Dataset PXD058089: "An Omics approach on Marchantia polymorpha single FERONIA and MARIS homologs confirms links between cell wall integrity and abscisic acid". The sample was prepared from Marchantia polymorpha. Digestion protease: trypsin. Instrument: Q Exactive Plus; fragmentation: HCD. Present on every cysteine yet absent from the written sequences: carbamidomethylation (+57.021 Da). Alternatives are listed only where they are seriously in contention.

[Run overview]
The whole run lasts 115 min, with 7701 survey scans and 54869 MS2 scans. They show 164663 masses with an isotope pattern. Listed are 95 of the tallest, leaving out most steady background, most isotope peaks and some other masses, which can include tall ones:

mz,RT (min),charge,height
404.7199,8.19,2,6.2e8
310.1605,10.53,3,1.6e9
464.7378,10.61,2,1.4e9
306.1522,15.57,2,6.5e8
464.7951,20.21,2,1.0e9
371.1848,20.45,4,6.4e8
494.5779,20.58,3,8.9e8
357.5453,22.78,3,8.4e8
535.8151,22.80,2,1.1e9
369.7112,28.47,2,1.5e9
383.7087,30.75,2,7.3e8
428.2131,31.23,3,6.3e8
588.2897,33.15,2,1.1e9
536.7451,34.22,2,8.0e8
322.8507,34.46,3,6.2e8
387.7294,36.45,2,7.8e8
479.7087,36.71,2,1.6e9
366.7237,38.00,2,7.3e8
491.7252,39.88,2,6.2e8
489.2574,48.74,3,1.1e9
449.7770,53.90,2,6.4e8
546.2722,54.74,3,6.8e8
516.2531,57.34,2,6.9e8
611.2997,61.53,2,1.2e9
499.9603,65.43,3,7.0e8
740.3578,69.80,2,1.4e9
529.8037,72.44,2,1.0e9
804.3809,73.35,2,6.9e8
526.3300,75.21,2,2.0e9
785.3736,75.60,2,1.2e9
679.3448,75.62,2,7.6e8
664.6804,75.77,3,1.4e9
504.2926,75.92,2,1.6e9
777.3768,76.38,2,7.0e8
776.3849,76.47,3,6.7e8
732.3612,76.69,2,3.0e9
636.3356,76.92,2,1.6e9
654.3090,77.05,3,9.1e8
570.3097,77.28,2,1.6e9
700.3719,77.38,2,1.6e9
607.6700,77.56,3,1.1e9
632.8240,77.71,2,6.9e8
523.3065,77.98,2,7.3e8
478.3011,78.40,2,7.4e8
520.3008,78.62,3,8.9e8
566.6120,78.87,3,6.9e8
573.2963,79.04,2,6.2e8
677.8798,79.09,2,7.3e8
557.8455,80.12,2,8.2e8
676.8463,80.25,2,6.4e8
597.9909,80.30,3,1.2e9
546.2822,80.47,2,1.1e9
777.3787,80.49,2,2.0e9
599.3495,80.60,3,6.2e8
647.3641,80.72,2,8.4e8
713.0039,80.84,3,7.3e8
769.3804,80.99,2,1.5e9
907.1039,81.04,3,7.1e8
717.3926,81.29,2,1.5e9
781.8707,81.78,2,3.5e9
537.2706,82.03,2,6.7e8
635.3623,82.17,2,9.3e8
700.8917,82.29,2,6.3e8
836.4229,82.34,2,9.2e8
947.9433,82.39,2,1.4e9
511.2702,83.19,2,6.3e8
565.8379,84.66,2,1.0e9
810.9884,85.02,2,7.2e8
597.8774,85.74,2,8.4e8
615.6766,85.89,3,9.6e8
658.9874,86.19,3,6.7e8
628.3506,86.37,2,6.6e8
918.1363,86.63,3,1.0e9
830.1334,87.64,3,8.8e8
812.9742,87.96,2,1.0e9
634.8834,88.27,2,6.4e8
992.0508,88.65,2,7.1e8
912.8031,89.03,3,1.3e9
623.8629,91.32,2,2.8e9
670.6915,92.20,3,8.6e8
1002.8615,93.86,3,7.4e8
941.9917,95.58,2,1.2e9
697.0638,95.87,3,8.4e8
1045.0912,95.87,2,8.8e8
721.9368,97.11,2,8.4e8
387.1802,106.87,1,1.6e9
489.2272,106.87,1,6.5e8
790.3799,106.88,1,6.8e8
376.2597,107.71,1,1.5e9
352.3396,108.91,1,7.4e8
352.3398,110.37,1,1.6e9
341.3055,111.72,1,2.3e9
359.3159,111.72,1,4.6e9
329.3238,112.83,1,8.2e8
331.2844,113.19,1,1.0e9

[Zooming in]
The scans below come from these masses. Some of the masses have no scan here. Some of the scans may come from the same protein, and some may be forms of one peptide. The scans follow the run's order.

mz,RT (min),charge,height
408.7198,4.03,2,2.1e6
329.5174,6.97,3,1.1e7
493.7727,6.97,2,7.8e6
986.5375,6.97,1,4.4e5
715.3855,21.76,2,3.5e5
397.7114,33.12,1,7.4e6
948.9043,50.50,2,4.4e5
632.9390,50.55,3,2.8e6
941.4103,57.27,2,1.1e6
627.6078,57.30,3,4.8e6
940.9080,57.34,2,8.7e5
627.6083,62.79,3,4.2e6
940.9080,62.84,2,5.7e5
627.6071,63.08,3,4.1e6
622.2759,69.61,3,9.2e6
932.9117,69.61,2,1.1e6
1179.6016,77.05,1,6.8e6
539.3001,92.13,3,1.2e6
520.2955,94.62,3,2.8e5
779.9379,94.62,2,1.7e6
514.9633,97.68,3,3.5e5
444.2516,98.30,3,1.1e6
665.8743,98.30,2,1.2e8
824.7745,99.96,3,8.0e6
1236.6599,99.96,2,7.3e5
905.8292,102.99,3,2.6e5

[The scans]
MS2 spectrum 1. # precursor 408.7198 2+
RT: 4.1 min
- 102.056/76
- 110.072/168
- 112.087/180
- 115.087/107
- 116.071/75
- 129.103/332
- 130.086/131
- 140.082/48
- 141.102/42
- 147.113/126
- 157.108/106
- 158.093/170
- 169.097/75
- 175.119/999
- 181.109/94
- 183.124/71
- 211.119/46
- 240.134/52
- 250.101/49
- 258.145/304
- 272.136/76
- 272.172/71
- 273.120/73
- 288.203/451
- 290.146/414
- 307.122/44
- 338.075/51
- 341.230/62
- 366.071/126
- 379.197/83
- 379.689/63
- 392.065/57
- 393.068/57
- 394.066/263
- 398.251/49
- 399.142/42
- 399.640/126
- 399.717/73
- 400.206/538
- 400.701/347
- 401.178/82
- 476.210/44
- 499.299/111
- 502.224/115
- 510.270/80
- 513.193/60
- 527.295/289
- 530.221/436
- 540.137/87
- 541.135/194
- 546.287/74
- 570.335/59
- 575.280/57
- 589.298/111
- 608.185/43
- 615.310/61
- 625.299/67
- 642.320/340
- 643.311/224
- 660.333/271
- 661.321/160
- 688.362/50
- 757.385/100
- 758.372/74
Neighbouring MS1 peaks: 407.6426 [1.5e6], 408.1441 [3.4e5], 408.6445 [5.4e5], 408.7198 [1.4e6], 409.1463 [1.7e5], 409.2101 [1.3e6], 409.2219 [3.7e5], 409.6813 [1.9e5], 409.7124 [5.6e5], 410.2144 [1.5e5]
What each peak is: 175.119 -> y1; 400.206 -> parent-NH3++; 290.146 -> y2; 642.320 -> b6; 527.295 -> b5; 660.333 -> y6; 643.311 -> y6-NH3; 112.087 -> imm. R-NH3; 158.093 -> y1-NH3; 589.298 -> y5; 499.299 -> a5; 157.108 -> y1-H2O; 401.178 -> y3-H2O; 510.270 -> b5-NH3; 272.136 -> y2-H2O; 102.056 -> imm. E; 273.120 -> y2-NH3; 399.717 -> parent-H2O++; 625.299 -> b6-NH3; 341.230 -> b3; 398.251 -> b4; 211.119 -> b2-NH3; 476.210 -> y4
Assignment: RALGEDR
Assignment confidence: 99%
Protein: Phosphatase PP2A regulatory subunit A/Splicing factor 3B subunit 1-like HEAT repeat domain-containing protein (Mp_1g29120, A0AAF6AVF9)

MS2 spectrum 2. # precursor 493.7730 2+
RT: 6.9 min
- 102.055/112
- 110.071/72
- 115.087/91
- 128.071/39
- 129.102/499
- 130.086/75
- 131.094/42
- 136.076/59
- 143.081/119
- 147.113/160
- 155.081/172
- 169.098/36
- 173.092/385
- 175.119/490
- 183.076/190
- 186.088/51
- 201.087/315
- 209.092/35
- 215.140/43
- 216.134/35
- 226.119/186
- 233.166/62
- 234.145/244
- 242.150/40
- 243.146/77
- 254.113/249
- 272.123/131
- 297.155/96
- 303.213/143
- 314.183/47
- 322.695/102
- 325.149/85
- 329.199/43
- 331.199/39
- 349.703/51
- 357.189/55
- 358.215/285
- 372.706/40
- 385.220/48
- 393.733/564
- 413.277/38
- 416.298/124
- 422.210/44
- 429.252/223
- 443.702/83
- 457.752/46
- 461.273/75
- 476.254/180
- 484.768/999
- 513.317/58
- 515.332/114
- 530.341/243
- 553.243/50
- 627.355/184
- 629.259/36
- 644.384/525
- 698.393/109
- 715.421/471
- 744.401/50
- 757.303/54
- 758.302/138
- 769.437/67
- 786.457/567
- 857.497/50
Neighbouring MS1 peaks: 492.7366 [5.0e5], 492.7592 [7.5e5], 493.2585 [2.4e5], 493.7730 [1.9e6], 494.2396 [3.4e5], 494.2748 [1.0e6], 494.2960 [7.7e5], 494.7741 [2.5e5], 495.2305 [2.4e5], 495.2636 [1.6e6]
What each peak is: 484.768 -> parent-H2O++; 786.457 -> y7; 393.733 -> y7++; 644.384 -> y5; 175.119 -> y1; 715.421 -> y6; 173.092 -> a2; 201.087 -> b2; 358.215 -> y6++; 254.113 -> b3-H2O; 530.341 -> y4; 429.252 -> y8++; 183.076 -> b2-H2O; 627.355 -> y5-NH3; 303.213 -> y2; 272.123 -> b3; 416.298 -> y3; 143.081 -> int AA; 102.055 -> a1; 698.393 -> y6-NH3; 322.695 -> y5++; 115.087 -> int AA-CO; 325.149 -> b4-H2O; 769.437 -> y7-NH3; 513.317 -> y4-NH3; 349.703 -> y6-NH3++; 186.088 -> int AN; 857.497 -> y8; 385.220 -> y7-NH3++; 314.183 -> y5-NH3++
Assignment: EAAANNLKR
Assignment confidence: 99%
Protein: Phosphatase PP2A regulatory subunit A/Splicing factor 3B subunit 1-like HEAT repeat domain-containing protein (Mp_1g29120, A0AAF6AVF9)

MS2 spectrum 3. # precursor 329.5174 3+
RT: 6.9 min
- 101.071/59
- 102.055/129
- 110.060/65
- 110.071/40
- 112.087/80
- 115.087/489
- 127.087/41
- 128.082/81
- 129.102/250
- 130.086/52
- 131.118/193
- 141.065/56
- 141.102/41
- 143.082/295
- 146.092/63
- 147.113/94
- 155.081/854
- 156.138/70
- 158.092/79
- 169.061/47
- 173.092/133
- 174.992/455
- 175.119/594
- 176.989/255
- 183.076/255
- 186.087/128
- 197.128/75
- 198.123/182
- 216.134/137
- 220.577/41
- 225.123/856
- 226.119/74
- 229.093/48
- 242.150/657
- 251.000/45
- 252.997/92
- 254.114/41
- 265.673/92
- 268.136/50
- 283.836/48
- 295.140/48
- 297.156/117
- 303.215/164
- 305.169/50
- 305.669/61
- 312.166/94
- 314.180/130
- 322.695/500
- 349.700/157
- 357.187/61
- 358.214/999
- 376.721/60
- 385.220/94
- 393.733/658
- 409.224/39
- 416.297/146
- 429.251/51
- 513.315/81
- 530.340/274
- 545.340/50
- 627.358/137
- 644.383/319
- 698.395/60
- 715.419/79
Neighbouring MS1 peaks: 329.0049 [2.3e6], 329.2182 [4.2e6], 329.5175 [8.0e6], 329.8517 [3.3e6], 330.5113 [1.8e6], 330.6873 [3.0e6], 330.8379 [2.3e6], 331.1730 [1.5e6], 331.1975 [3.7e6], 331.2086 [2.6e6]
Same neutral mass as scan 2, at another charge and at about the same time. Shared peaks include scan 2's y3, y4, y5, y5++, y6, y6++, y7++ and y8++.
What each peak is: 358.214 -> y6++; 393.733 -> y7++; 175.119 -> y1; 322.695 -> y5++; 115.087 -> int AA-CO; 644.383 -> y5; 143.082 -> int AA; 530.340 -> y4; 183.076 -> b2-H2O; 303.215 -> y2; 349.700 -> y6-NH3++; 416.297 -> y3; 627.358 -> y5-NH3; 173.092 -> a2; 314.180 -> y5-NH3++; 102.055 -> a1; 186.087 -> int AN; 385.220 -> y7-NH3++; 265.673 -> y4++; 513.315 -> y4-NH3; 112.087 -> imm. R-NH3; 158.092 -> y1-NH3; 715.419 -> y6; 698.395 -> y6-NH3; 429.251 -> y8++; 229.093 -> int NN; 254.114 -> b3-H2O
Assignment: EAAANNLKR
Assignment confidence: 99%
Protein: Phosphatase PP2A regulatory subunit A/Splicing factor 3B subunit 1-like HEAT repeat domain-containing protein (Mp_1g29120, A0AAF6AVF9)

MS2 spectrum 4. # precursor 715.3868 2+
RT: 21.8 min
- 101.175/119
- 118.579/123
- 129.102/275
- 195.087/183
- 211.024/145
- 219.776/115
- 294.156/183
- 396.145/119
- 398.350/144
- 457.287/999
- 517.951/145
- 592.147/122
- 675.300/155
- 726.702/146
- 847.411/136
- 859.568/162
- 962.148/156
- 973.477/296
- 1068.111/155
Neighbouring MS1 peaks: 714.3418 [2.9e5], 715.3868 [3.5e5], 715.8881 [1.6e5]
What each peak is: 457.287 -> y4; 973.477 -> b9; 129.102 -> y1-H2O
Assignment: IGTLDKTEDPGRK
Assignment confidence: 60%
Also possible: other (confidence 40%)
Protein: LNS2/PITP domain-containing protein (AXG93_4139s1030, A0A176VPL7), if the peptide is right

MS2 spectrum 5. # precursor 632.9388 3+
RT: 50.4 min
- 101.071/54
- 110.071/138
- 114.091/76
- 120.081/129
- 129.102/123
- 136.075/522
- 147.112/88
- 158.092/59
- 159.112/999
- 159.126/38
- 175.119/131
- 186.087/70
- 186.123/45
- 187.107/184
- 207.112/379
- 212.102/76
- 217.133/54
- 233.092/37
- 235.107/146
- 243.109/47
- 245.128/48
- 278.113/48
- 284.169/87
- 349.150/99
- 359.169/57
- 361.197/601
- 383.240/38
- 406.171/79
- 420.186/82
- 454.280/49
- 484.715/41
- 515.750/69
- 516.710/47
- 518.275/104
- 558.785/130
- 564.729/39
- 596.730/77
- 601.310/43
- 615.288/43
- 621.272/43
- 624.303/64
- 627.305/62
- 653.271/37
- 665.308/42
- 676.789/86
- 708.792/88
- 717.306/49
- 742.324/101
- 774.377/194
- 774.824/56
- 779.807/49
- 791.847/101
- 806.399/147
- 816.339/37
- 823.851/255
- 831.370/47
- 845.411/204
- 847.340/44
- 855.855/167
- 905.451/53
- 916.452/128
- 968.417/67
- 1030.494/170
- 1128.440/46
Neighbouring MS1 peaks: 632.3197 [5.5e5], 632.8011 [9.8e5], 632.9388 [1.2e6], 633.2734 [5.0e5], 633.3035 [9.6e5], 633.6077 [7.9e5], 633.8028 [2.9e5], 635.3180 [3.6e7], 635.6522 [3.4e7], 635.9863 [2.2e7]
What each peak is: 159.112 -> a2; 136.075 -> imm. Y; 823.851 -> y13-CH4SO++; 187.107 -> b2; 855.855 -> y13++; 110.071 -> imm. H; 175.119 -> y1; 518.275 -> y4; 708.792 -> y11-NH3++; 406.171 -> int YNQ; 596.730 -> y9++; 968.417 -> y8-CH4SO; 158.092 -> y1-NH3; 101.071 -> imm. Q; 717.306 -> y11++; 454.280 -> y4-CH4SO; 516.710 -> y8++; 831.370 -> y7-CH4SO; 847.340 -> y13-NH3++; 601.310 -> y5-CH4SO; 621.272 -> y10-CH4SO++; 665.308 -> y5; 484.715 -> y8-CH4SO++; 564.729 -> y9-CH4SO++; 653.271 -> y10++
Assignment: SVYNQLCHDDM[+15.9949]PM[+15.9949]VR
Assignment confidence: 99%
Protein: Phosphatase PP2A regulatory subunit A/Splicing factor 3B subunit 1-like HEAT repeat domain-containing protein (Mp_1g29120, A0AAF6AVF9)
Probable co-eluting peptide: SFNAAFEDVHK/2 at m/z 632.80, with 147.112 -> y1; 235.107 -> b2; 284.169 -> y2; 349.150 -> b3; 383.240 -> y3; 420.186 -> b4; 627.305 -> y5; 774.377 -> y6; 845.411 -> y7; 916.452 -> y8; 1030.494 -> y9

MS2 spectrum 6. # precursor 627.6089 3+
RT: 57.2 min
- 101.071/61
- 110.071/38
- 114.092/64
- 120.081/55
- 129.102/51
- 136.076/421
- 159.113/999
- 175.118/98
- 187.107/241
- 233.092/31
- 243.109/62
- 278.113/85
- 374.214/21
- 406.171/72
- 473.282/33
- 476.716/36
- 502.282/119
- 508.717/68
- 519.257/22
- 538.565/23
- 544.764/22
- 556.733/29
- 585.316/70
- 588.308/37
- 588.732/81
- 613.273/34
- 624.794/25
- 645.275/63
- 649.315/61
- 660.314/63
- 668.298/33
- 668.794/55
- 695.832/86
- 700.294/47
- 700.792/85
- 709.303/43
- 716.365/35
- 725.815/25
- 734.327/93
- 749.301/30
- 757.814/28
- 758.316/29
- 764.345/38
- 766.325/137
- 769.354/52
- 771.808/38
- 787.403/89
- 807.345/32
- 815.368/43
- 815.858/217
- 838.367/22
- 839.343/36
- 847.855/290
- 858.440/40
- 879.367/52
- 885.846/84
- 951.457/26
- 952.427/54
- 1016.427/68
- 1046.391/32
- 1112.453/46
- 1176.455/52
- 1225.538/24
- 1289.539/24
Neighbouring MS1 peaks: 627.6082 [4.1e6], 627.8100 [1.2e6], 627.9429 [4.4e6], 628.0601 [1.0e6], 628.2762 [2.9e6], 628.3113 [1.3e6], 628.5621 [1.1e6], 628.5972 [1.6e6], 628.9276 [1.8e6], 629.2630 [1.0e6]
Against scan 5, this peptide measures about 15.99 Da lighter. Shared peaks include scan 5's b2 and y1. Moved by the same mass, divided by the ion's charge: that scan's y4 to 502.282, y5 to 649.315, y8++ to 508.717, y9++ to 588.732, y10++ to 645.275.
What each peak is: 159.113 -> a2; 136.076 -> imm. Y; 847.855 -> y13++; 187.107 -> b2; 815.858 -> y13-CH4SO++; 766.325 -> y12++; 502.282 -> y4; 175.118 -> y1; 734.327 -> y12-CH4SO++; 278.113 -> int YN; 700.792 -> y11-NH3++; 588.732 -> y9++; 406.171 -> int YNQ; 585.316 -> y5-CH4SO; 508.717 -> y8++; 1016.427 -> y8; 645.275 -> y10++; 243.109 -> int NQ; 101.071 -> imm. Q; 649.315 -> y5; 952.427 -> y8-CH4SO; 1176.455 -> y9; 879.367 -> y7; 700.294 -> y11-H2O++; 1112.453 -> y9-CH4SO; 709.303 -> y11++; 815.368 -> y7-CH4SO; 764.345 -> y6; 110.071 -> imm. H; 476.716 -> y8-CH4SO++; 839.343 -> y13-NH3++; 613.273 -> y10-CH4SO++; 556.733 -> y9-CH4SO++; 758.316 -> y12-NH3++ isotope; 757.814 -> y12-NH3++; 1289.539 -> y10; 1225.538 -> y10-CH4SO; 519.257 -> int YNQL
Assignment: SVYNQLCHDDM[+15.9949]PMVR
Assignment confidence: 95%
Protein: Phosphatase PP2A regulatory subunit A/Splicing factor 3B subunit 1-like HEAT repeat domain-containing protein (Mp_1g29120, A0AAF6AVF9)

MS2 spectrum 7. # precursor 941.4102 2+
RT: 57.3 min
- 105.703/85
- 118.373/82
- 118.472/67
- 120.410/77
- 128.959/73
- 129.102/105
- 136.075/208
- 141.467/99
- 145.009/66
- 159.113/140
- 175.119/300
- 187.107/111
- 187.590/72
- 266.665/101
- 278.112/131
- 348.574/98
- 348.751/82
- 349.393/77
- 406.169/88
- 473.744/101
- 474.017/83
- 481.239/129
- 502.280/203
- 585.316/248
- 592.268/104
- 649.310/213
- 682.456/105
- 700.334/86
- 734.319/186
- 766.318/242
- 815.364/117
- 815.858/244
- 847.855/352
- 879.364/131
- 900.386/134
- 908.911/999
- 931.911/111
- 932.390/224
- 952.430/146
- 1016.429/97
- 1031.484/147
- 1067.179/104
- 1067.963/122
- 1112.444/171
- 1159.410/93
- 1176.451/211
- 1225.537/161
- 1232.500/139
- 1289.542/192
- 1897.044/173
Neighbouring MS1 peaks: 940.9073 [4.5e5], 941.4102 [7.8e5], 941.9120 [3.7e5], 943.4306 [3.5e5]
What each peak is: 908.911 -> parent-CH4SO++; 847.855 -> y13++; 175.119 -> y1; 585.316 -> y5-CH4SO; 815.858 -> y13-CH4SO++; 766.318 -> y12++; 932.390 -> parent-NH3++; 649.310 -> y5; 1176.451 -> y9; 136.075 -> imm. Y; 502.280 -> y4; 1289.542 -> y10; 734.319 -> y12-CH4SO++; 1225.537 -> y10-CH4SO; 952.430 -> y8-CH4SO; 159.113 -> a2; 1232.500 -> b10; 879.364 -> y7; 815.364 -> y7-CH4SO; 187.107 -> b2; 931.911 -> parent-H2O++; 592.268 -> b5; 1016.429 -> y8; 1159.410 -> y9-NH3; 406.169 -> int YNQ
Assignment: SVYNQLCHDDM[+15.9949]PMVR as its M+1 isotope
Assignment confidence: 95%
Protein: Phosphatase PP2A regulatory subunit A/Splicing factor 3B subunit 1-like HEAT repeat domain-containing protein (Mp_1g29120, A0AAF6AVF9)

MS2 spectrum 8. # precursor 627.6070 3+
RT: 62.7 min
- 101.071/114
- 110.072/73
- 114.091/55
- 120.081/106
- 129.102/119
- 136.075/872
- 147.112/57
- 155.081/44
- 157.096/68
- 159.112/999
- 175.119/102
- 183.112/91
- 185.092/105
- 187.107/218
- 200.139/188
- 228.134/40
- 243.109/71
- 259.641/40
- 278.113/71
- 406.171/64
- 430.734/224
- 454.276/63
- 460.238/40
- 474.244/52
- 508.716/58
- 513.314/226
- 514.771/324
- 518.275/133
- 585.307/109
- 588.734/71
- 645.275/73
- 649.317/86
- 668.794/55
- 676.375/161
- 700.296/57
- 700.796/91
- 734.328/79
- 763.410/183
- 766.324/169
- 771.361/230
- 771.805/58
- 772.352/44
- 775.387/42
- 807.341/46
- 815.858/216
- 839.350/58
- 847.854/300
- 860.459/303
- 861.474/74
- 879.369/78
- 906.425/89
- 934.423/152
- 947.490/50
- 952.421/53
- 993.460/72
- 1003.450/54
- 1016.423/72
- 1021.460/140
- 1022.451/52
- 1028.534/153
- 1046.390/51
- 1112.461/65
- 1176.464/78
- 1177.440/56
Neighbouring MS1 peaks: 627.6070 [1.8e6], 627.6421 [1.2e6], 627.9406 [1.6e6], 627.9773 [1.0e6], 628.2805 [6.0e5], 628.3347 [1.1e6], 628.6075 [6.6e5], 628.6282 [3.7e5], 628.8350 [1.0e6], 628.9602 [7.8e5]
The same precursor as scan 6, but 5 min later. A modification may sit on another residue here, which would move the fragments between the two sites. The peaks in common include that scan's y7, y8, y8++, y9, y9++, y10++, y12++ and y13++.
What each peak is: 159.112 -> a2; 136.075 -> imm. Y; 847.854 -> y13++; 187.107 -> b2; 815.858 -> y13-CH4SO++; 766.324 -> y12++; 518.275 -> y4; 101.071 -> imm. Q; 175.119 -> y1; 700.796 -> y11-NH3++; 649.317 -> y5; 734.328 -> y12-CH4SO++; 879.369 -> y7; 1176.464 -> y9; 110.072 -> imm. H; 645.275 -> y10++; 1016.423 -> y8; 588.734 -> y9++; 278.113 -> int YN; 243.109 -> int NQ; 1112.461 -> y9-CH4SO; 406.171 -> int YNQ; 454.276 -> y4-CH4SO; 508.716 -> y8++; 839.350 -> y13-NH3++; 700.296 -> y11-H2O++; 259.641 -> y4++
Assignment: SVYNQLCHDDMPM[+15.9949]VR
Assignment confidence: 99%
Protein: Phosphatase PP2A regulatory subunit A/Splicing factor 3B subunit 1-like HEAT repeat domain-containing protein (Mp_1g29120, A0AAF6AVF9)

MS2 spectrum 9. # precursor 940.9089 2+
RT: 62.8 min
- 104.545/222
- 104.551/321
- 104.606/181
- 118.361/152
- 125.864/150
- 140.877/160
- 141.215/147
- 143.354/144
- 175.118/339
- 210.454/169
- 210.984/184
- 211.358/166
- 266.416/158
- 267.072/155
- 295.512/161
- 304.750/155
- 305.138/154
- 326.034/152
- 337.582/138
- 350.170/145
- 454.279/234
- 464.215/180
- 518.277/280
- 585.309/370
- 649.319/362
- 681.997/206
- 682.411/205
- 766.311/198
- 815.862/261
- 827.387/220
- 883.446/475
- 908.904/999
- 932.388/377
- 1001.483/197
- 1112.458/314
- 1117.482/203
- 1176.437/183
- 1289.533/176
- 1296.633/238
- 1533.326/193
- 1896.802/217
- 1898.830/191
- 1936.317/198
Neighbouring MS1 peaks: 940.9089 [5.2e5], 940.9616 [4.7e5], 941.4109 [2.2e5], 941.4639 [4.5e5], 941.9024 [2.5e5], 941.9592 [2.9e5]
The same neutral mass as scan 6, in a different charge state, but 6 min later. A modification may sit on another residue here, which would move the fragments between the two sites. The peaks in common include that scan's y1, y5, y9, y10 and y12++.
What each peak is: 908.904 -> parent-CH4SO++; 932.388 -> parent-NH3++; 649.319 -> y5; 175.118 -> y1; 1112.458 -> y9-CH4SO; 518.277 -> y4; 454.279 -> y4-CH4SO; 1117.482 -> b9; 766.311 -> y12++; 1176.437 -> y9; 464.215 -> b4; 1289.533 -> y10; 350.170 -> b3
Assignment: SVYNQLCHDDMPM[+15.9949]VR
Assignment confidence: 95%
Protein: Phosphatase PP2A regulatory subunit A/Splicing factor 3B subunit 1-like HEAT repeat domain-containing protein (Mp_1g29120, A0AAF6AVF9)

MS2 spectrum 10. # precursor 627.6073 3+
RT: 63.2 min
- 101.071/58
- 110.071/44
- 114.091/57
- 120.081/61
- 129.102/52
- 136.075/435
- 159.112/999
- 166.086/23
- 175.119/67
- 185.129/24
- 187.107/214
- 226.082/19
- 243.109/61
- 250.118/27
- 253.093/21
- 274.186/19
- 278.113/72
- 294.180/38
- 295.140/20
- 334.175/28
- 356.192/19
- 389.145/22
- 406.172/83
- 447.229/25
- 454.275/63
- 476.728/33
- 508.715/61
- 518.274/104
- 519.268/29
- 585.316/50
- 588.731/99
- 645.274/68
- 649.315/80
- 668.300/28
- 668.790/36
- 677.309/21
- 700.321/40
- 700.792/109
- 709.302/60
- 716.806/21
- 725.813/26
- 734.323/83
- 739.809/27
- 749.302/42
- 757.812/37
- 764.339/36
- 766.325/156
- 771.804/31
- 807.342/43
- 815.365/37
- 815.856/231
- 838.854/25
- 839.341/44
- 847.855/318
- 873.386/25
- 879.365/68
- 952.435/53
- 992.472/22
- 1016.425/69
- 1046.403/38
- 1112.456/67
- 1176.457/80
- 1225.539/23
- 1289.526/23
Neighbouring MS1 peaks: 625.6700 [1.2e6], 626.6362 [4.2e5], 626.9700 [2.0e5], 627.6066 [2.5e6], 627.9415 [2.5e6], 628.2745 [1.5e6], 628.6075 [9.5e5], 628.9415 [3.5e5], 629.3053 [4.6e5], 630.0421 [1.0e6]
Same precursor as scan 8. The peaks in common include that scan's y7, y8, y8++, y9, y9++, y10++, y12++ and y13++.
What each peak is: 159.112 -> a2; 136.075 -> imm. Y; 847.855 -> y13++; 815.856 -> y13-CH4SO++; 187.107 -> b2; 766.325 -> y12++; 700.792 -> y11-NH3++; 518.274 -> y4; 588.731 -> y9++; 406.172 -> int YNQ; 734.323 -> y12-CH4SO++; 649.315 -> y5; 1176.457 -> y9; 278.113 -> int YN; 1016.425 -> y8; 879.365 -> y7; 645.274 -> y10++; 175.119 -> y1; 1112.456 -> y9-CH4SO; 454.275 -> y4-CH4SO; 508.715 -> y8++; 243.109 -> int NQ; 709.302 -> y11++; 101.071 -> imm. Q; 585.316 -> y5-CH4SO; 839.341 -> y13-NH3++; 110.071 -> imm. H; 815.365 -> y7-CH4SO; 757.812 -> y12-NH3++; 764.339 -> y6; 250.118 -> int YN-CO; 838.854 -> y13-H2O++; 1225.539 -> y10-CH4SO; 253.093 -> int HD; 356.192 -> int NQL; 274.186 -> y2
Assignment: SVYNQLCHDDMPM[+15.9949]VR
Assignment confidence: 98%
Protein: Phosphatase PP2A regulatory subunit A/Splicing factor 3B subunit 1-like HEAT repeat domain-containing protein (Mp_1g29120, A0AAF6AVF9)

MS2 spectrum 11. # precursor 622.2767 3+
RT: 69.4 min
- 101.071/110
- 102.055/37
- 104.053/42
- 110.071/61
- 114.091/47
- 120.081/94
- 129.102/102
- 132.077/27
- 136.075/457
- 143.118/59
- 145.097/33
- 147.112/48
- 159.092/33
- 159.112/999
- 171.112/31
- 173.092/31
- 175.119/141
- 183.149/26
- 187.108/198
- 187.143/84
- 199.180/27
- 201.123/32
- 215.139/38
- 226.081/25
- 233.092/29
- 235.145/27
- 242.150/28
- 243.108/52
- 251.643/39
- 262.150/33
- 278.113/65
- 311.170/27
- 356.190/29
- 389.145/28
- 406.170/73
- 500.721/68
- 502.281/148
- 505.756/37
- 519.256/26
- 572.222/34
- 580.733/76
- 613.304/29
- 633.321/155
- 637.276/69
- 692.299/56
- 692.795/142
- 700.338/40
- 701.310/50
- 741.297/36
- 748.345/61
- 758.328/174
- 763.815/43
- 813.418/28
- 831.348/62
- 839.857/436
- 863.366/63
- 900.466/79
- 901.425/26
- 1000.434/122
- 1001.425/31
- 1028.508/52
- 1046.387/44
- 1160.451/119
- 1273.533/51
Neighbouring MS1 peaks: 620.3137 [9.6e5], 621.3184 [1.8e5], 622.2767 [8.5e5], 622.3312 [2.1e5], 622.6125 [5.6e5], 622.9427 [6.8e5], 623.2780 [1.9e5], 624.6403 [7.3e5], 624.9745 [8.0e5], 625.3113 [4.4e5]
Relative to scan 8, this peptide measures about 15.99 Da lighter. Recurring here: scan 8's b2 and y1. Shifted by that mass, divided by the ion's charge: that scan's y4 to 502.281, y4++ to 251.643, y5 to 633.321, y7 to 863.366, y8 to 1000.434.
What each peak is: 159.112 -> a2; 136.075 -> imm. Y; 839.857 -> y13++; 187.108 -> b2; 758.328 -> y12++; 633.321 -> y5; 502.281 -> y4; 692.795 -> y11-NH3++; 175.119 -> y1; 1000.434 -> y8; 1160.451 -> y9; 101.071 -> imm. Q; 580.733 -> y9++; 406.170 -> int YNQ; 637.276 -> y10++; 500.721 -> y8++; 278.113 -> int YN; 863.366 -> y7; 831.348 -> y13-NH3++; 748.345 -> y6; 110.071 -> imm. H; 692.299 -> y11-H2O++; 243.108 -> int NQ; 1273.533 -> y10; 701.310 -> y11++; 104.053 -> imm. M; 251.643 -> y4++; 572.222 -> y9-NH3++; 356.190 -> int NQL; 242.150 -> int QL; 519.256 -> int YNQL
Assignment: SVYNQLCHDDMPMVR
Assignment confidence: 99%
Protein: Phosphatase PP2A regulatory subunit A/Splicing factor 3B subunit 1-like HEAT repeat domain-containing protein (Mp_1g29120, A0AAF6AVF9)

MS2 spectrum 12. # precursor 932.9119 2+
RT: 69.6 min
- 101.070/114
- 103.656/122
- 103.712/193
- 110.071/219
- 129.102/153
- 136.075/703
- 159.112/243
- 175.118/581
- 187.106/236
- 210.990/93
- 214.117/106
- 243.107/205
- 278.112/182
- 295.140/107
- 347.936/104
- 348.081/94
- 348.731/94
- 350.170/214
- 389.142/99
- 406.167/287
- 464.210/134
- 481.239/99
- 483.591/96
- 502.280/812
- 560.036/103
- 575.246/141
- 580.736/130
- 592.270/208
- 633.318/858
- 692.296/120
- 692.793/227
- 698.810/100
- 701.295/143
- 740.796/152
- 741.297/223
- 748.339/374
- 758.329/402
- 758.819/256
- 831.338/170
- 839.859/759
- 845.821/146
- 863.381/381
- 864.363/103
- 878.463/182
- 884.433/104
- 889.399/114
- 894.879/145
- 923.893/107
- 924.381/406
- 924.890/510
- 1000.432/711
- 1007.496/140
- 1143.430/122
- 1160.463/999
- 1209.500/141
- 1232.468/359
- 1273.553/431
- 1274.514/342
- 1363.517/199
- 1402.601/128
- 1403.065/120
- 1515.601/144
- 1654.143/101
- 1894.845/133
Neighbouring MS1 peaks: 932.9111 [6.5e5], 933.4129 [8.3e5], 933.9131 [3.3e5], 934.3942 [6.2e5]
The same neutral mass as scan 11, at another charge and at about the same time. Recurring here: scan 11's y7, y8, y9, y9++, y10, y11++, y12++ and y13++.
What each peak is: 1160.463 -> y9; 633.318 -> y5; 502.280 -> y4; 839.859 -> y13++; 1000.432 -> y8; 136.075 -> imm. Y; 175.118 -> y1; 924.890 -> parent-NH3++ isotope; 1273.553 -> y10; 924.381 -> parent-NH3++; 758.329 -> y12++; 863.381 -> y7; 748.339 -> y6; 159.112 -> a2; 187.106 -> b2; 692.793 -> y11-NH3++; 110.071 -> imm. H; 350.170 -> b3; 592.270 -> b5; 243.107 -> int NQ; 1363.517 -> b11; 278.112 -> int YN; 831.338 -> y13-NH3++; 701.295 -> y11++; 575.246 -> b5-NH3; 464.210 -> b4; 580.736 -> y9++; 1143.430 -> y9-NH3; 692.296 -> y11-H2O++; 101.070 -> imm. Q; 889.399 -> y14++; 923.893 -> parent-H2O++
Assignment: SVYNQLCHDDMPMVR
Assignment confidence: 99%
Protein: Phosphatase PP2A regulatory subunit A/Splicing factor 3B subunit 1-like HEAT repeat domain-containing protein (Mp_1g29120, A0AAF6AVF9)

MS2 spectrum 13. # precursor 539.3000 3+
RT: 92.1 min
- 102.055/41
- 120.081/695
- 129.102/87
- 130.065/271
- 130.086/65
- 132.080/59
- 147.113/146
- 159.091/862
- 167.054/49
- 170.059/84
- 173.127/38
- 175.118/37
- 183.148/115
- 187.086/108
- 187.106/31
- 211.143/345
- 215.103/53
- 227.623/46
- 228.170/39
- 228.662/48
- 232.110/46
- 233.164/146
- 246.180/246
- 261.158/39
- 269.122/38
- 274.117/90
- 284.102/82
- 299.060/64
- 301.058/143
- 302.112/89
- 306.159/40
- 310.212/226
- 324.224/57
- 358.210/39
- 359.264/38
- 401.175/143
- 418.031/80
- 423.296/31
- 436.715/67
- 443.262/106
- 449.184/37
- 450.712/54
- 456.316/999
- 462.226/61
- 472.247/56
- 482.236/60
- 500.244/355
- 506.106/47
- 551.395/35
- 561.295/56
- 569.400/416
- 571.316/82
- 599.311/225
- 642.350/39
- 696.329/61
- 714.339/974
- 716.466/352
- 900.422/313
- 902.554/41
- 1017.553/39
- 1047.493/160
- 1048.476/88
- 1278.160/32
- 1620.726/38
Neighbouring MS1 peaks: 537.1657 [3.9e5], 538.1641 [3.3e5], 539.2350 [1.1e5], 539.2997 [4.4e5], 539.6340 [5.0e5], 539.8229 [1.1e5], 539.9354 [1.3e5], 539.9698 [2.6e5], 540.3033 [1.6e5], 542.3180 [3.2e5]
What each peak is: 456.316 -> y4; 714.339 -> b6; 159.091 -> imm. W; 120.081 -> imm. F; 569.400 -> y5; 500.244 -> b4; 716.466 -> y6; 211.143 -> int IP; 900.422 -> b7; 246.180 -> y2; 310.212 -> int PLV; 599.311 -> b5; 1047.493 -> b8; 147.113 -> y1; 233.164 -> int FI-CO; 401.175 -> b3; 183.148 -> int IP-CO; 443.262 -> y7-NH3++; 274.117 -> int DW-CO; 302.112 -> int DW; 129.102 -> y1-H2O; 571.316 -> a5; 130.086 -> y1-NH3; 696.329 -> b6-H2O; 482.236 -> b4-H2O; 324.224 -> int IPL; 472.247 -> a4; 450.712 -> b7++; 215.103 -> int DV; 228.662 -> y4++; 902.554 -> y7; 102.055 -> a1; 261.158 -> int FI; 228.170 -> y2-H2O; 358.210 -> int FIP; 359.264 -> y3; 269.122 -> b2-NH3; 423.296 -> int IPLV; 187.106 -> int DV-CO
Assignment: ERDVVDWFIPLVK
Assignment confidence: 99%
Protein: Phosphatase PP2A regulatory subunit A/Splicing factor 3B subunit 1-like HEAT repeat domain-containing protein (Mp_1g29120, A0AAF6AVF9)

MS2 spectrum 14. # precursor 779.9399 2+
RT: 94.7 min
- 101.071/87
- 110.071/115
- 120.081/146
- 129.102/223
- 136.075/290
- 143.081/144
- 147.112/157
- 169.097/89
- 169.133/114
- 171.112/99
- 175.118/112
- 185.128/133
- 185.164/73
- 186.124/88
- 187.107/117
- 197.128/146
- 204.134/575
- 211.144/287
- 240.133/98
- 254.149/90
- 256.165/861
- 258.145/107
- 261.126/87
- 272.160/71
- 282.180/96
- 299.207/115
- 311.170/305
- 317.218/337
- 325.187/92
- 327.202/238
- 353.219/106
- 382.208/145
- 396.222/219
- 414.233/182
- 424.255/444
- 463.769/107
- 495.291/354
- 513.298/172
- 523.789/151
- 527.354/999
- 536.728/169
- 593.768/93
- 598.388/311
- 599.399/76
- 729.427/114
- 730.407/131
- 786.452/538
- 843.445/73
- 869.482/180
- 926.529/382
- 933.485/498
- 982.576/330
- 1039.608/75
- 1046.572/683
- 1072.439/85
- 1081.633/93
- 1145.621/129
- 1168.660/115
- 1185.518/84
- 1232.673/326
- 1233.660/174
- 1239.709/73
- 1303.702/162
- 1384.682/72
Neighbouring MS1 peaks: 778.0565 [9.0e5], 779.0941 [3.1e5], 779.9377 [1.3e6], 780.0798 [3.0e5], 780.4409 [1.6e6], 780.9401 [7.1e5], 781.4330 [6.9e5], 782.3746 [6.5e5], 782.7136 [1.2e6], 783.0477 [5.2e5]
What each peak is: 527.354 -> y5; 256.165 -> b3; 1046.572 -> y10; 204.134 -> y2; 786.452 -> y8; 933.485 -> y9; 495.291 -> b6-H2O; 317.218 -> y3; 982.576 -> y10-CH4SO; 1232.673 -> y12; 598.388 -> y6; 211.144 -> int PL; 327.202 -> b4; 129.102 -> y1-H2O; 396.222 -> b5-H2O; 414.233 -> b5; 513.298 -> b6; 1303.702 -> y13; 147.112 -> y1; 523.789 -> y10++; 143.081 -> b2; 185.128 -> int AL; 187.107 -> y2-NH3; 299.207 -> y3-H2O; 729.427 -> y7; 258.145 -> int ASV; 171.112 -> int LG; 240.133 -> int ASV-H2O; 282.180 -> int APL; 1081.633 -> y11-CH4SO; 254.149 -> int LAS-H2O; 169.097 -> int AP; 186.124 -> y2-H2O; 261.126 -> int IM[+15.9949]; 1239.709 -> y13-CH4SO; 272.160 -> int LAS
Assignment: AALASVIM[+15.9949]GMAPLLGK
Assignment confidence: 99%
Protein: Phosphatase PP2A regulatory subunit A/Splicing factor 3B subunit 1-like HEAT repeat domain-containing protein (Mp_1g29120, A0AAF6AVF9)

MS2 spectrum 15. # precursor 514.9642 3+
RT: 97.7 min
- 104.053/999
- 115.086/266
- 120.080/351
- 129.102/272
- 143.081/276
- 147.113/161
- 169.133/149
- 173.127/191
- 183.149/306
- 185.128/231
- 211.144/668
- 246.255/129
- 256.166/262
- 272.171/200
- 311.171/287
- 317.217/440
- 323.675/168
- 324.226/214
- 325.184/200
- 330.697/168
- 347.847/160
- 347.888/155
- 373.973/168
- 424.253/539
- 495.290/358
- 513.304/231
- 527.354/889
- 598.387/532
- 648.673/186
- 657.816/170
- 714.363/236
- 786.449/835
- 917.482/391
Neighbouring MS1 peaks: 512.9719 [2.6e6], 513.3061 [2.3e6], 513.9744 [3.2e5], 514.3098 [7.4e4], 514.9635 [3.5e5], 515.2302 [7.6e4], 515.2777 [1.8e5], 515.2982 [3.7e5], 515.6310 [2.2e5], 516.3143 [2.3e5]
Relative to scan 14, this peptide measures about 15.99 Da lighter. Shared peaks include scan 14's b2, b3, b6, y1, y3, y5, y6 and y8. Shifted by that mass: that scan's y9 to 917.482.
What each peak is: 104.053 -> imm. M; 527.354 -> y5; 786.449 -> y8; 211.144 -> int PL; 598.387 -> y6; 317.217 -> y3; 917.482 -> y9; 495.290 -> b6-H2O; 183.149 -> int PL-CO; 143.081 -> b2; 129.102 -> y1-H2O; 115.086 -> a2; 256.166 -> b3; 185.128 -> int AL; 513.304 -> b6; 324.226 -> int PLL; 147.113 -> y1
Assignment: AALASVIMGMAPLLGK
Assignment confidence: 99%
Protein: Phosphatase PP2A regulatory subunit A/Splicing factor 3B subunit 1-like HEAT repeat domain-containing protein (Mp_1g29120, A0AAF6AVF9)

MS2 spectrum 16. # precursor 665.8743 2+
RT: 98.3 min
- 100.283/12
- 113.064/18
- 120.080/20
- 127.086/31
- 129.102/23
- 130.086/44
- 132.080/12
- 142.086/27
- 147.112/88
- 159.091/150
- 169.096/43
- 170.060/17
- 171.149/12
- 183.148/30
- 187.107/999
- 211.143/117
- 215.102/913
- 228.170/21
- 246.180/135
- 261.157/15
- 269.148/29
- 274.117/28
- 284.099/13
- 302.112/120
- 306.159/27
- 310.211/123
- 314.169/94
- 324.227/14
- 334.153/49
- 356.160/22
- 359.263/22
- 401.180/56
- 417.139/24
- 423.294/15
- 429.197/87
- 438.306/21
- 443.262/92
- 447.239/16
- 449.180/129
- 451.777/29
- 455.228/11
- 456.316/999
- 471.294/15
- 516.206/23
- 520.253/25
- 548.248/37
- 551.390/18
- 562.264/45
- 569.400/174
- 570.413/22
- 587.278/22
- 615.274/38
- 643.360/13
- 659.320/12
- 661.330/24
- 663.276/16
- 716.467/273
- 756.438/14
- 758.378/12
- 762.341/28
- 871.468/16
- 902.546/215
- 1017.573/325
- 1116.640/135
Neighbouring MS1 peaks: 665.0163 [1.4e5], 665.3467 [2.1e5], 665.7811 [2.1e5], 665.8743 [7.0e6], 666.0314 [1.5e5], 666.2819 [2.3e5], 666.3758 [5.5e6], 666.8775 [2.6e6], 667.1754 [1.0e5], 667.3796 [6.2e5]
Relative to scan 13, the neutral mass is about 285.14 Da lighter. Recurring here: that scan's y1, y2, y3, y4, y5, y6 and y7. Moved by the same mass: scan 13's b4 to 215.102 (b2 here), b5 to 314.169 (b3 here), b6 to 429.197 (b4 here), b7 to 615.274 (b5 here), b8 to 762.341 (b6 here).
What each peak is: 187.107 -> a2; 456.316 -> y4; 215.102 -> b2; 1017.573 -> y8; 716.467 -> y6; 902.546 -> y7; 569.400 -> y5; 159.091 -> imm. W; 246.180 -> y2; 1116.640 -> y9; 449.180 -> int DWF; 310.211 -> int PLV; 302.112 -> int DW; 211.143 -> int IP; 314.169 -> b3; 443.262 -> y7-NH3++; 147.112 -> y1; 429.197 -> b4; 401.180 -> int VDW; 334.153 -> int WF; 562.264 -> int DWFI; 130.086 -> y1-NH3; 615.274 -> b5; 548.248 -> int VDWF; 183.148 -> int IP-CO; 451.777 -> y7++; 762.341 -> b6; 274.117 -> int DW-CO; 306.159 -> int WF-CO; 129.102 -> y1-H2O; 359.263 -> y3; 587.278 -> a5; 438.306 -> y4-H2O; 228.170 -> y2-H2O; 120.080 -> imm. F; 447.239 -> int WFI; 423.294 -> int IPLV; 471.294 -> int FIPL; 261.157 -> int FI; 324.227 -> int IPL
Assignment: DVVDWFIPLVK
Assignment confidence: 99%
Protein: Phosphatase PP2A regulatory subunit A/Splicing factor 3B subunit 1-like HEAT repeat domain-containing protein (Mp_1g29120, A0AAF6AVF9)

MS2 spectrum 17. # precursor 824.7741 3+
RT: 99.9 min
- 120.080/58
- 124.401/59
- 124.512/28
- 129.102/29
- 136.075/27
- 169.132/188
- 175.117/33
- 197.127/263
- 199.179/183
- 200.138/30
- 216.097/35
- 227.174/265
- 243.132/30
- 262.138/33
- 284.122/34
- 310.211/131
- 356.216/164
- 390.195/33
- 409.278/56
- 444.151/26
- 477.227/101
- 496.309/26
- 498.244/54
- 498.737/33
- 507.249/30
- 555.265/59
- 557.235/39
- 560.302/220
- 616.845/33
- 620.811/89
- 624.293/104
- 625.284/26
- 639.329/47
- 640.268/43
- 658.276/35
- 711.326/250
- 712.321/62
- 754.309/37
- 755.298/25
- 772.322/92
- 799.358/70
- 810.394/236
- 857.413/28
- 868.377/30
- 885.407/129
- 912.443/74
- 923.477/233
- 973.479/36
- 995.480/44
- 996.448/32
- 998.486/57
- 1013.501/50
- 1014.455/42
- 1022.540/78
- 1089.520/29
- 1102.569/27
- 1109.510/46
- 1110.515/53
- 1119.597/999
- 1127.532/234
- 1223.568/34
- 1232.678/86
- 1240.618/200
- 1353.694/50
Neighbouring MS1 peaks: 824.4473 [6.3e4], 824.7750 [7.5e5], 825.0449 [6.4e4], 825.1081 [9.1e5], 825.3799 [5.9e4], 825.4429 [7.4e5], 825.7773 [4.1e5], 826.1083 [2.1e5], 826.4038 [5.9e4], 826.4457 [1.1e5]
What each peak is: 1119.597 -> y10; 227.174 -> b2; 197.127 -> int PV; 711.326 -> y6; 810.394 -> y7; 1127.532 -> b10; 923.477 -> y8; 560.302 -> y10++; 1240.618 -> b11; 169.132 -> int PV-CO; 199.179 -> a2; 356.216 -> b3; 310.211 -> int LPV; 624.293 -> y5; 477.227 -> y4; 1232.678 -> y11; 1022.540 -> y9; 912.443 -> b8; 799.358 -> b7; 120.080 -> imm. F; 409.278 -> int PVIV; 1110.515 -> b10-NH3; 1353.694 -> b12; 639.329 -> b6; 995.480 -> b9-H2O; 557.235 -> int PADCI; 216.097 -> int TN; 284.122 -> int PAD; 616.845 -> y11++; 262.138 -> y2; 390.195 -> y3; 243.132 -> int LE; 129.102 -> y1-H2O; 1102.569 -> y10-NH3; 496.309 -> int PVIVS; 444.151 -> int PADC
Assignment: LLEPADCITNILPVIVSFSQDK
Assignment confidence: 99%
Protein: Phosphatase PP2A regulatory subunit A/Splicing factor 3B subunit 1-like HEAT repeat domain-containing protein (Mp_1g29120, A0AAF6AVF9)

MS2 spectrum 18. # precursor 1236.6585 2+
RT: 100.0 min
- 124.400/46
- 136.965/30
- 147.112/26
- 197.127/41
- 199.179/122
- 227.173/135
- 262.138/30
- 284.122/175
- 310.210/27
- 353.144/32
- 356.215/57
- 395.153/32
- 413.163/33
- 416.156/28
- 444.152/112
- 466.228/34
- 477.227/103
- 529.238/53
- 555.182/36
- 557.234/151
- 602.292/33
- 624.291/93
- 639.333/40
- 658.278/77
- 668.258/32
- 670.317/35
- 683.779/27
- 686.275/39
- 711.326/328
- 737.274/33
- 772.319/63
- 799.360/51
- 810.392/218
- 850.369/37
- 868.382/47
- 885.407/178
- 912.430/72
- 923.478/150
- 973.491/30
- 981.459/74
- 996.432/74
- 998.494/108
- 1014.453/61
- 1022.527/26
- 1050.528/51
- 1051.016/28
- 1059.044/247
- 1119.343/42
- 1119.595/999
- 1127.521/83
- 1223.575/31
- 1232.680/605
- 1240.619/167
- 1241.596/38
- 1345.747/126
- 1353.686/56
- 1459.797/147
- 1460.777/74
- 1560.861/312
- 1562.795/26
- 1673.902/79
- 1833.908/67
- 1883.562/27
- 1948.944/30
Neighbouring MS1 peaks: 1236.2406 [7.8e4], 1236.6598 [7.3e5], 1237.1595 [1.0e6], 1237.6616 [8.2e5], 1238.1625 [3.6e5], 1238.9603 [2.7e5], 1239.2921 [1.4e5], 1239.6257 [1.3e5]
The same neutral mass as scan 17, in a different charge state and at about the same time. Recurring here: that scan's y2, y4, y5, y6, y7, y8, y10 and y11.
What each peak is: 1119.595 -> y10; 1232.680 -> y11; 711.326 -> y6; 1560.861 -> y14; 1059.044 -> y19++; 810.392 -> y7; 284.122 -> int PAD; 1240.619 -> b11; 557.234 -> int PADCI; 923.478 -> y8; 1459.797 -> y13; 227.173 -> b2; 1345.747 -> y12; 199.179 -> a2; 444.152 -> int PADC; 477.227 -> y4; 624.291 -> y5; 1127.521 -> b10; 658.278 -> int PADCIT; 356.215 -> b3; 1353.686 -> b12; 1050.528 -> y19-NH3++; 799.360 -> b7; 197.127 -> int PV; 639.333 -> b6; 413.163 -> int EPAD; 1223.575 -> b11-NH3; 262.138 -> y2; 310.210 -> int LPV; 147.112 -> y1
Assignment: LLEPADCITNILPVIVSFSQDK
Assignment confidence: 99%
Protein: Phosphatase PP2A regulatory subunit A/Splicing factor 3B subunit 1-like HEAT repeat domain-containing protein (Mp_1g29120, A0AAF6AVF9)

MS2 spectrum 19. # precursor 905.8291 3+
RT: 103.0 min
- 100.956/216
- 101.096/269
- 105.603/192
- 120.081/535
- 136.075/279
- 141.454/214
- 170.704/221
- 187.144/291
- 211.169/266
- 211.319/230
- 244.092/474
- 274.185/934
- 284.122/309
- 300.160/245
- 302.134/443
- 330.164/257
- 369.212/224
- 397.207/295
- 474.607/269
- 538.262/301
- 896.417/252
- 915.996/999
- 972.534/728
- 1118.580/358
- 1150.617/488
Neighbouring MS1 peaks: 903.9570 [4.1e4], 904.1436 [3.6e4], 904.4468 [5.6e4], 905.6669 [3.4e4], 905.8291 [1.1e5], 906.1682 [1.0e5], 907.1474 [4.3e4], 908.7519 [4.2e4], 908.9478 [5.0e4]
What each peak is: 915.996 -> y15++; 274.185 -> y2; 972.534 -> y16++; 120.081 -> imm. F; 1150.617 -> y19++; 244.092 -> int DQ; 302.134 -> b3; 1118.580 -> y9; 284.122 -> b3-H2O; 397.207 -> b4-H2O; 330.164 -> int TID
Assignment: EATIDQLLPIFLELLKDEFPDVR as its M+1 isotope
Assignment confidence: 90%
Protein: Phosphatase PP2A regulatory subunit A/Splicing factor 3B subunit 1-like HEAT repeat domain-containing protein (Mp_1g29120, A0AAF6AVF9)

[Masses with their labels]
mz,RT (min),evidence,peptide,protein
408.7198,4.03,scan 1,RALGEDR,Phosphatase PP2A regulatory subunit A/Splicing factor 3B subunit 1-like HEAT repeat domain-containing protein (A0AAF6AVF9)
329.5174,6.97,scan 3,EAAANNLKR,Phosphatase PP2A regulatory subunit A/Splicing factor 3B subunit 1-like HEAT repeat domain-containing protein (A0AAF6AVF9)
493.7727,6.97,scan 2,EAAANNLKR,Phosphatase PP2A regulatory subunit A/Splicing factor 3B subunit 1-like HEAT repeat domain-containing protein (A0AAF6AVF9)
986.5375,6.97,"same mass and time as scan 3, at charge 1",EAAANNLKR,Phosphatase PP2A regulatory subunit A/Splicing factor 3B subunit 1-like HEAT repeat domain-containing protein (A0AAF6AVF9)
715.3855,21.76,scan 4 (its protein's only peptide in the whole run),IGTLDKTEDPGRK (uncertain),"LNS2/PITP domain-containing protein (A0A176VPL7), if the peptide is right (rests on one peptide)"
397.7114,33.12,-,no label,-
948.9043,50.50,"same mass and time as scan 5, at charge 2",SVYNQLCHDDM[+15.9949]PM[+15.9949]VR,Phosphatase PP2A regulatory subunit A/Splicing factor 3B subunit 1-like HEAT repeat domain-containing protein (A0AAF6AVF9)
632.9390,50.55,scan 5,SVYNQLCHDDM[+15.9949]PM[+15.9949]VR,Phosphatase PP2A regulatory subunit A/Splicing factor 3B subunit 1-like HEAT repeat domain-containing protein (A0AAF6AVF9)
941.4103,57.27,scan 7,SVYNQLCHDDM[+15.9949]PMVR as its M+1 isotope,Phosphatase PP2A regulatory subunit A/Splicing factor 3B subunit 1-like HEAT repeat domain-containing protein (A0AAF6AVF9)
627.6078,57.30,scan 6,SVYNQLCHDDM[+15.9949]PMVR,Phosphatase PP2A regulatory subunit A/Splicing factor 3B subunit 1-like HEAT repeat domain-containing protein (A0AAF6AVF9)
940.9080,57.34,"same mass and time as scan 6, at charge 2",SVYNQLCHDDM[+15.9949]PMVR,Phosphatase PP2A regulatory subunit A/Splicing factor 3B subunit 1-like HEAT repeat domain-containing protein (A0AAF6AVF9)
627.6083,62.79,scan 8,SVYNQLCHDDMPM[+15.9949]VR,Phosphatase PP2A regulatory subunit A/Splicing factor 3B subunit 1-like HEAT repeat domain-containing protein (A0AAF6AVF9)
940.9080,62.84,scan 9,SVYNQLCHDDMPM[+15.9949]VR,Phosphatase PP2A regulatory subunit A/Splicing factor 3B subunit 1-like HEAT repeat domain-containing protein (A0AAF6AVF9)
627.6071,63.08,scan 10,SVYNQLCHDDMPM[+15.9949]VR,Phosphatase PP2A regulatory subunit A/Splicing factor 3B subunit 1-like HEAT repeat domain-containing protein (A0AAF6AVF9)
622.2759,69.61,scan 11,SVYNQLCHDDMPMVR,Phosphatase PP2A regulatory subunit A/Splicing factor 3B subunit 1-like HEAT repeat domain-containing protein (A0AAF6AVF9)
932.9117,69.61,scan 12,SVYNQLCHDDMPMVR,Phosphatase PP2A regulatory subunit A/Splicing factor 3B subunit 1-like HEAT repeat domain-containing protein (A0AAF6AVF9)
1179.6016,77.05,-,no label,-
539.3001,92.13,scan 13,ERDVVDWFIPLVK,Phosphatase PP2A regulatory subunit A/Splicing factor 3B subunit 1-like HEAT repeat domain-containing protein (A0AAF6AVF9)
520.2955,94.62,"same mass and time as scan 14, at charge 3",AALASVIM[+15.9949]GMAPLLGK,Phosphatase PP2A regulatory subunit A/Splicing factor 3B subunit 1-like HEAT repeat domain-containing protein (A0AAF6AVF9)
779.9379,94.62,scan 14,AALASVIM[+15.9949]GMAPLLGK,Phosphatase PP2A regulatory subunit A/Splicing factor 3B subunit 1-like HEAT repeat domain-containing protein (A0AAF6AVF9)
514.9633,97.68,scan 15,AALASVIMGMAPLLGK,Phosphatase PP2A regulatory subunit A/Splicing factor 3B subunit 1-like HEAT repeat domain-containing protein (A0AAF6AVF9)
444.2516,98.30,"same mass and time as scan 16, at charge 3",DVVDWFIPLVK,Phosphatase PP2A regulatory subunit A/Splicing factor 3B subunit 1-like HEAT repeat domain-containing protein (A0AAF6AVF9)
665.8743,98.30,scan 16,DVVDWFIPLVK,Phosphatase PP2A regulatory subunit A/Splicing factor 3B subunit 1-like HEAT repeat domain-containing protein (A0AAF6AVF9)
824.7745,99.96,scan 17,LLEPADCITNILPVIVSFSQDK,Phosphatase PP2A regulatory subunit A/Splicing factor 3B subunit 1-like HEAT repeat domain-containing protein (A0AAF6AVF9)
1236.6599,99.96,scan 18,LLEPADCITNILPVIVSFSQDK,Phosphatase PP2A regulatory subunit A/Splicing factor 3B subunit 1-like HEAT repeat domain-containing protein (A0AAF6AVF9)
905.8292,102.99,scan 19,EATIDQLLPIFLELLKDEFPDVR as its M+1 isotope,Phosphatase PP2A regulatory subunit A/Splicing factor 3B subunit 1-like HEAT repeat domain-containing protein (A0AAF6AVF9)

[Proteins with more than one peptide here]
- Scans 1, 2, 3, 5, 6, 7, 8, 9, 10, 11, 12, 13, 14, 15, 16, 17, 18 and 19: 8 peptides of Phosphatase PP2A regulatory subunit A/Splicing factor 3B subunit 1-like HEAT repeat domain-containing protein (Mp_1g29120, A0AAF6AVF9). These scans cover residues 38-44, 119-131, 166-180, 232-253, 337-375 and 454-462 of its 586 residues.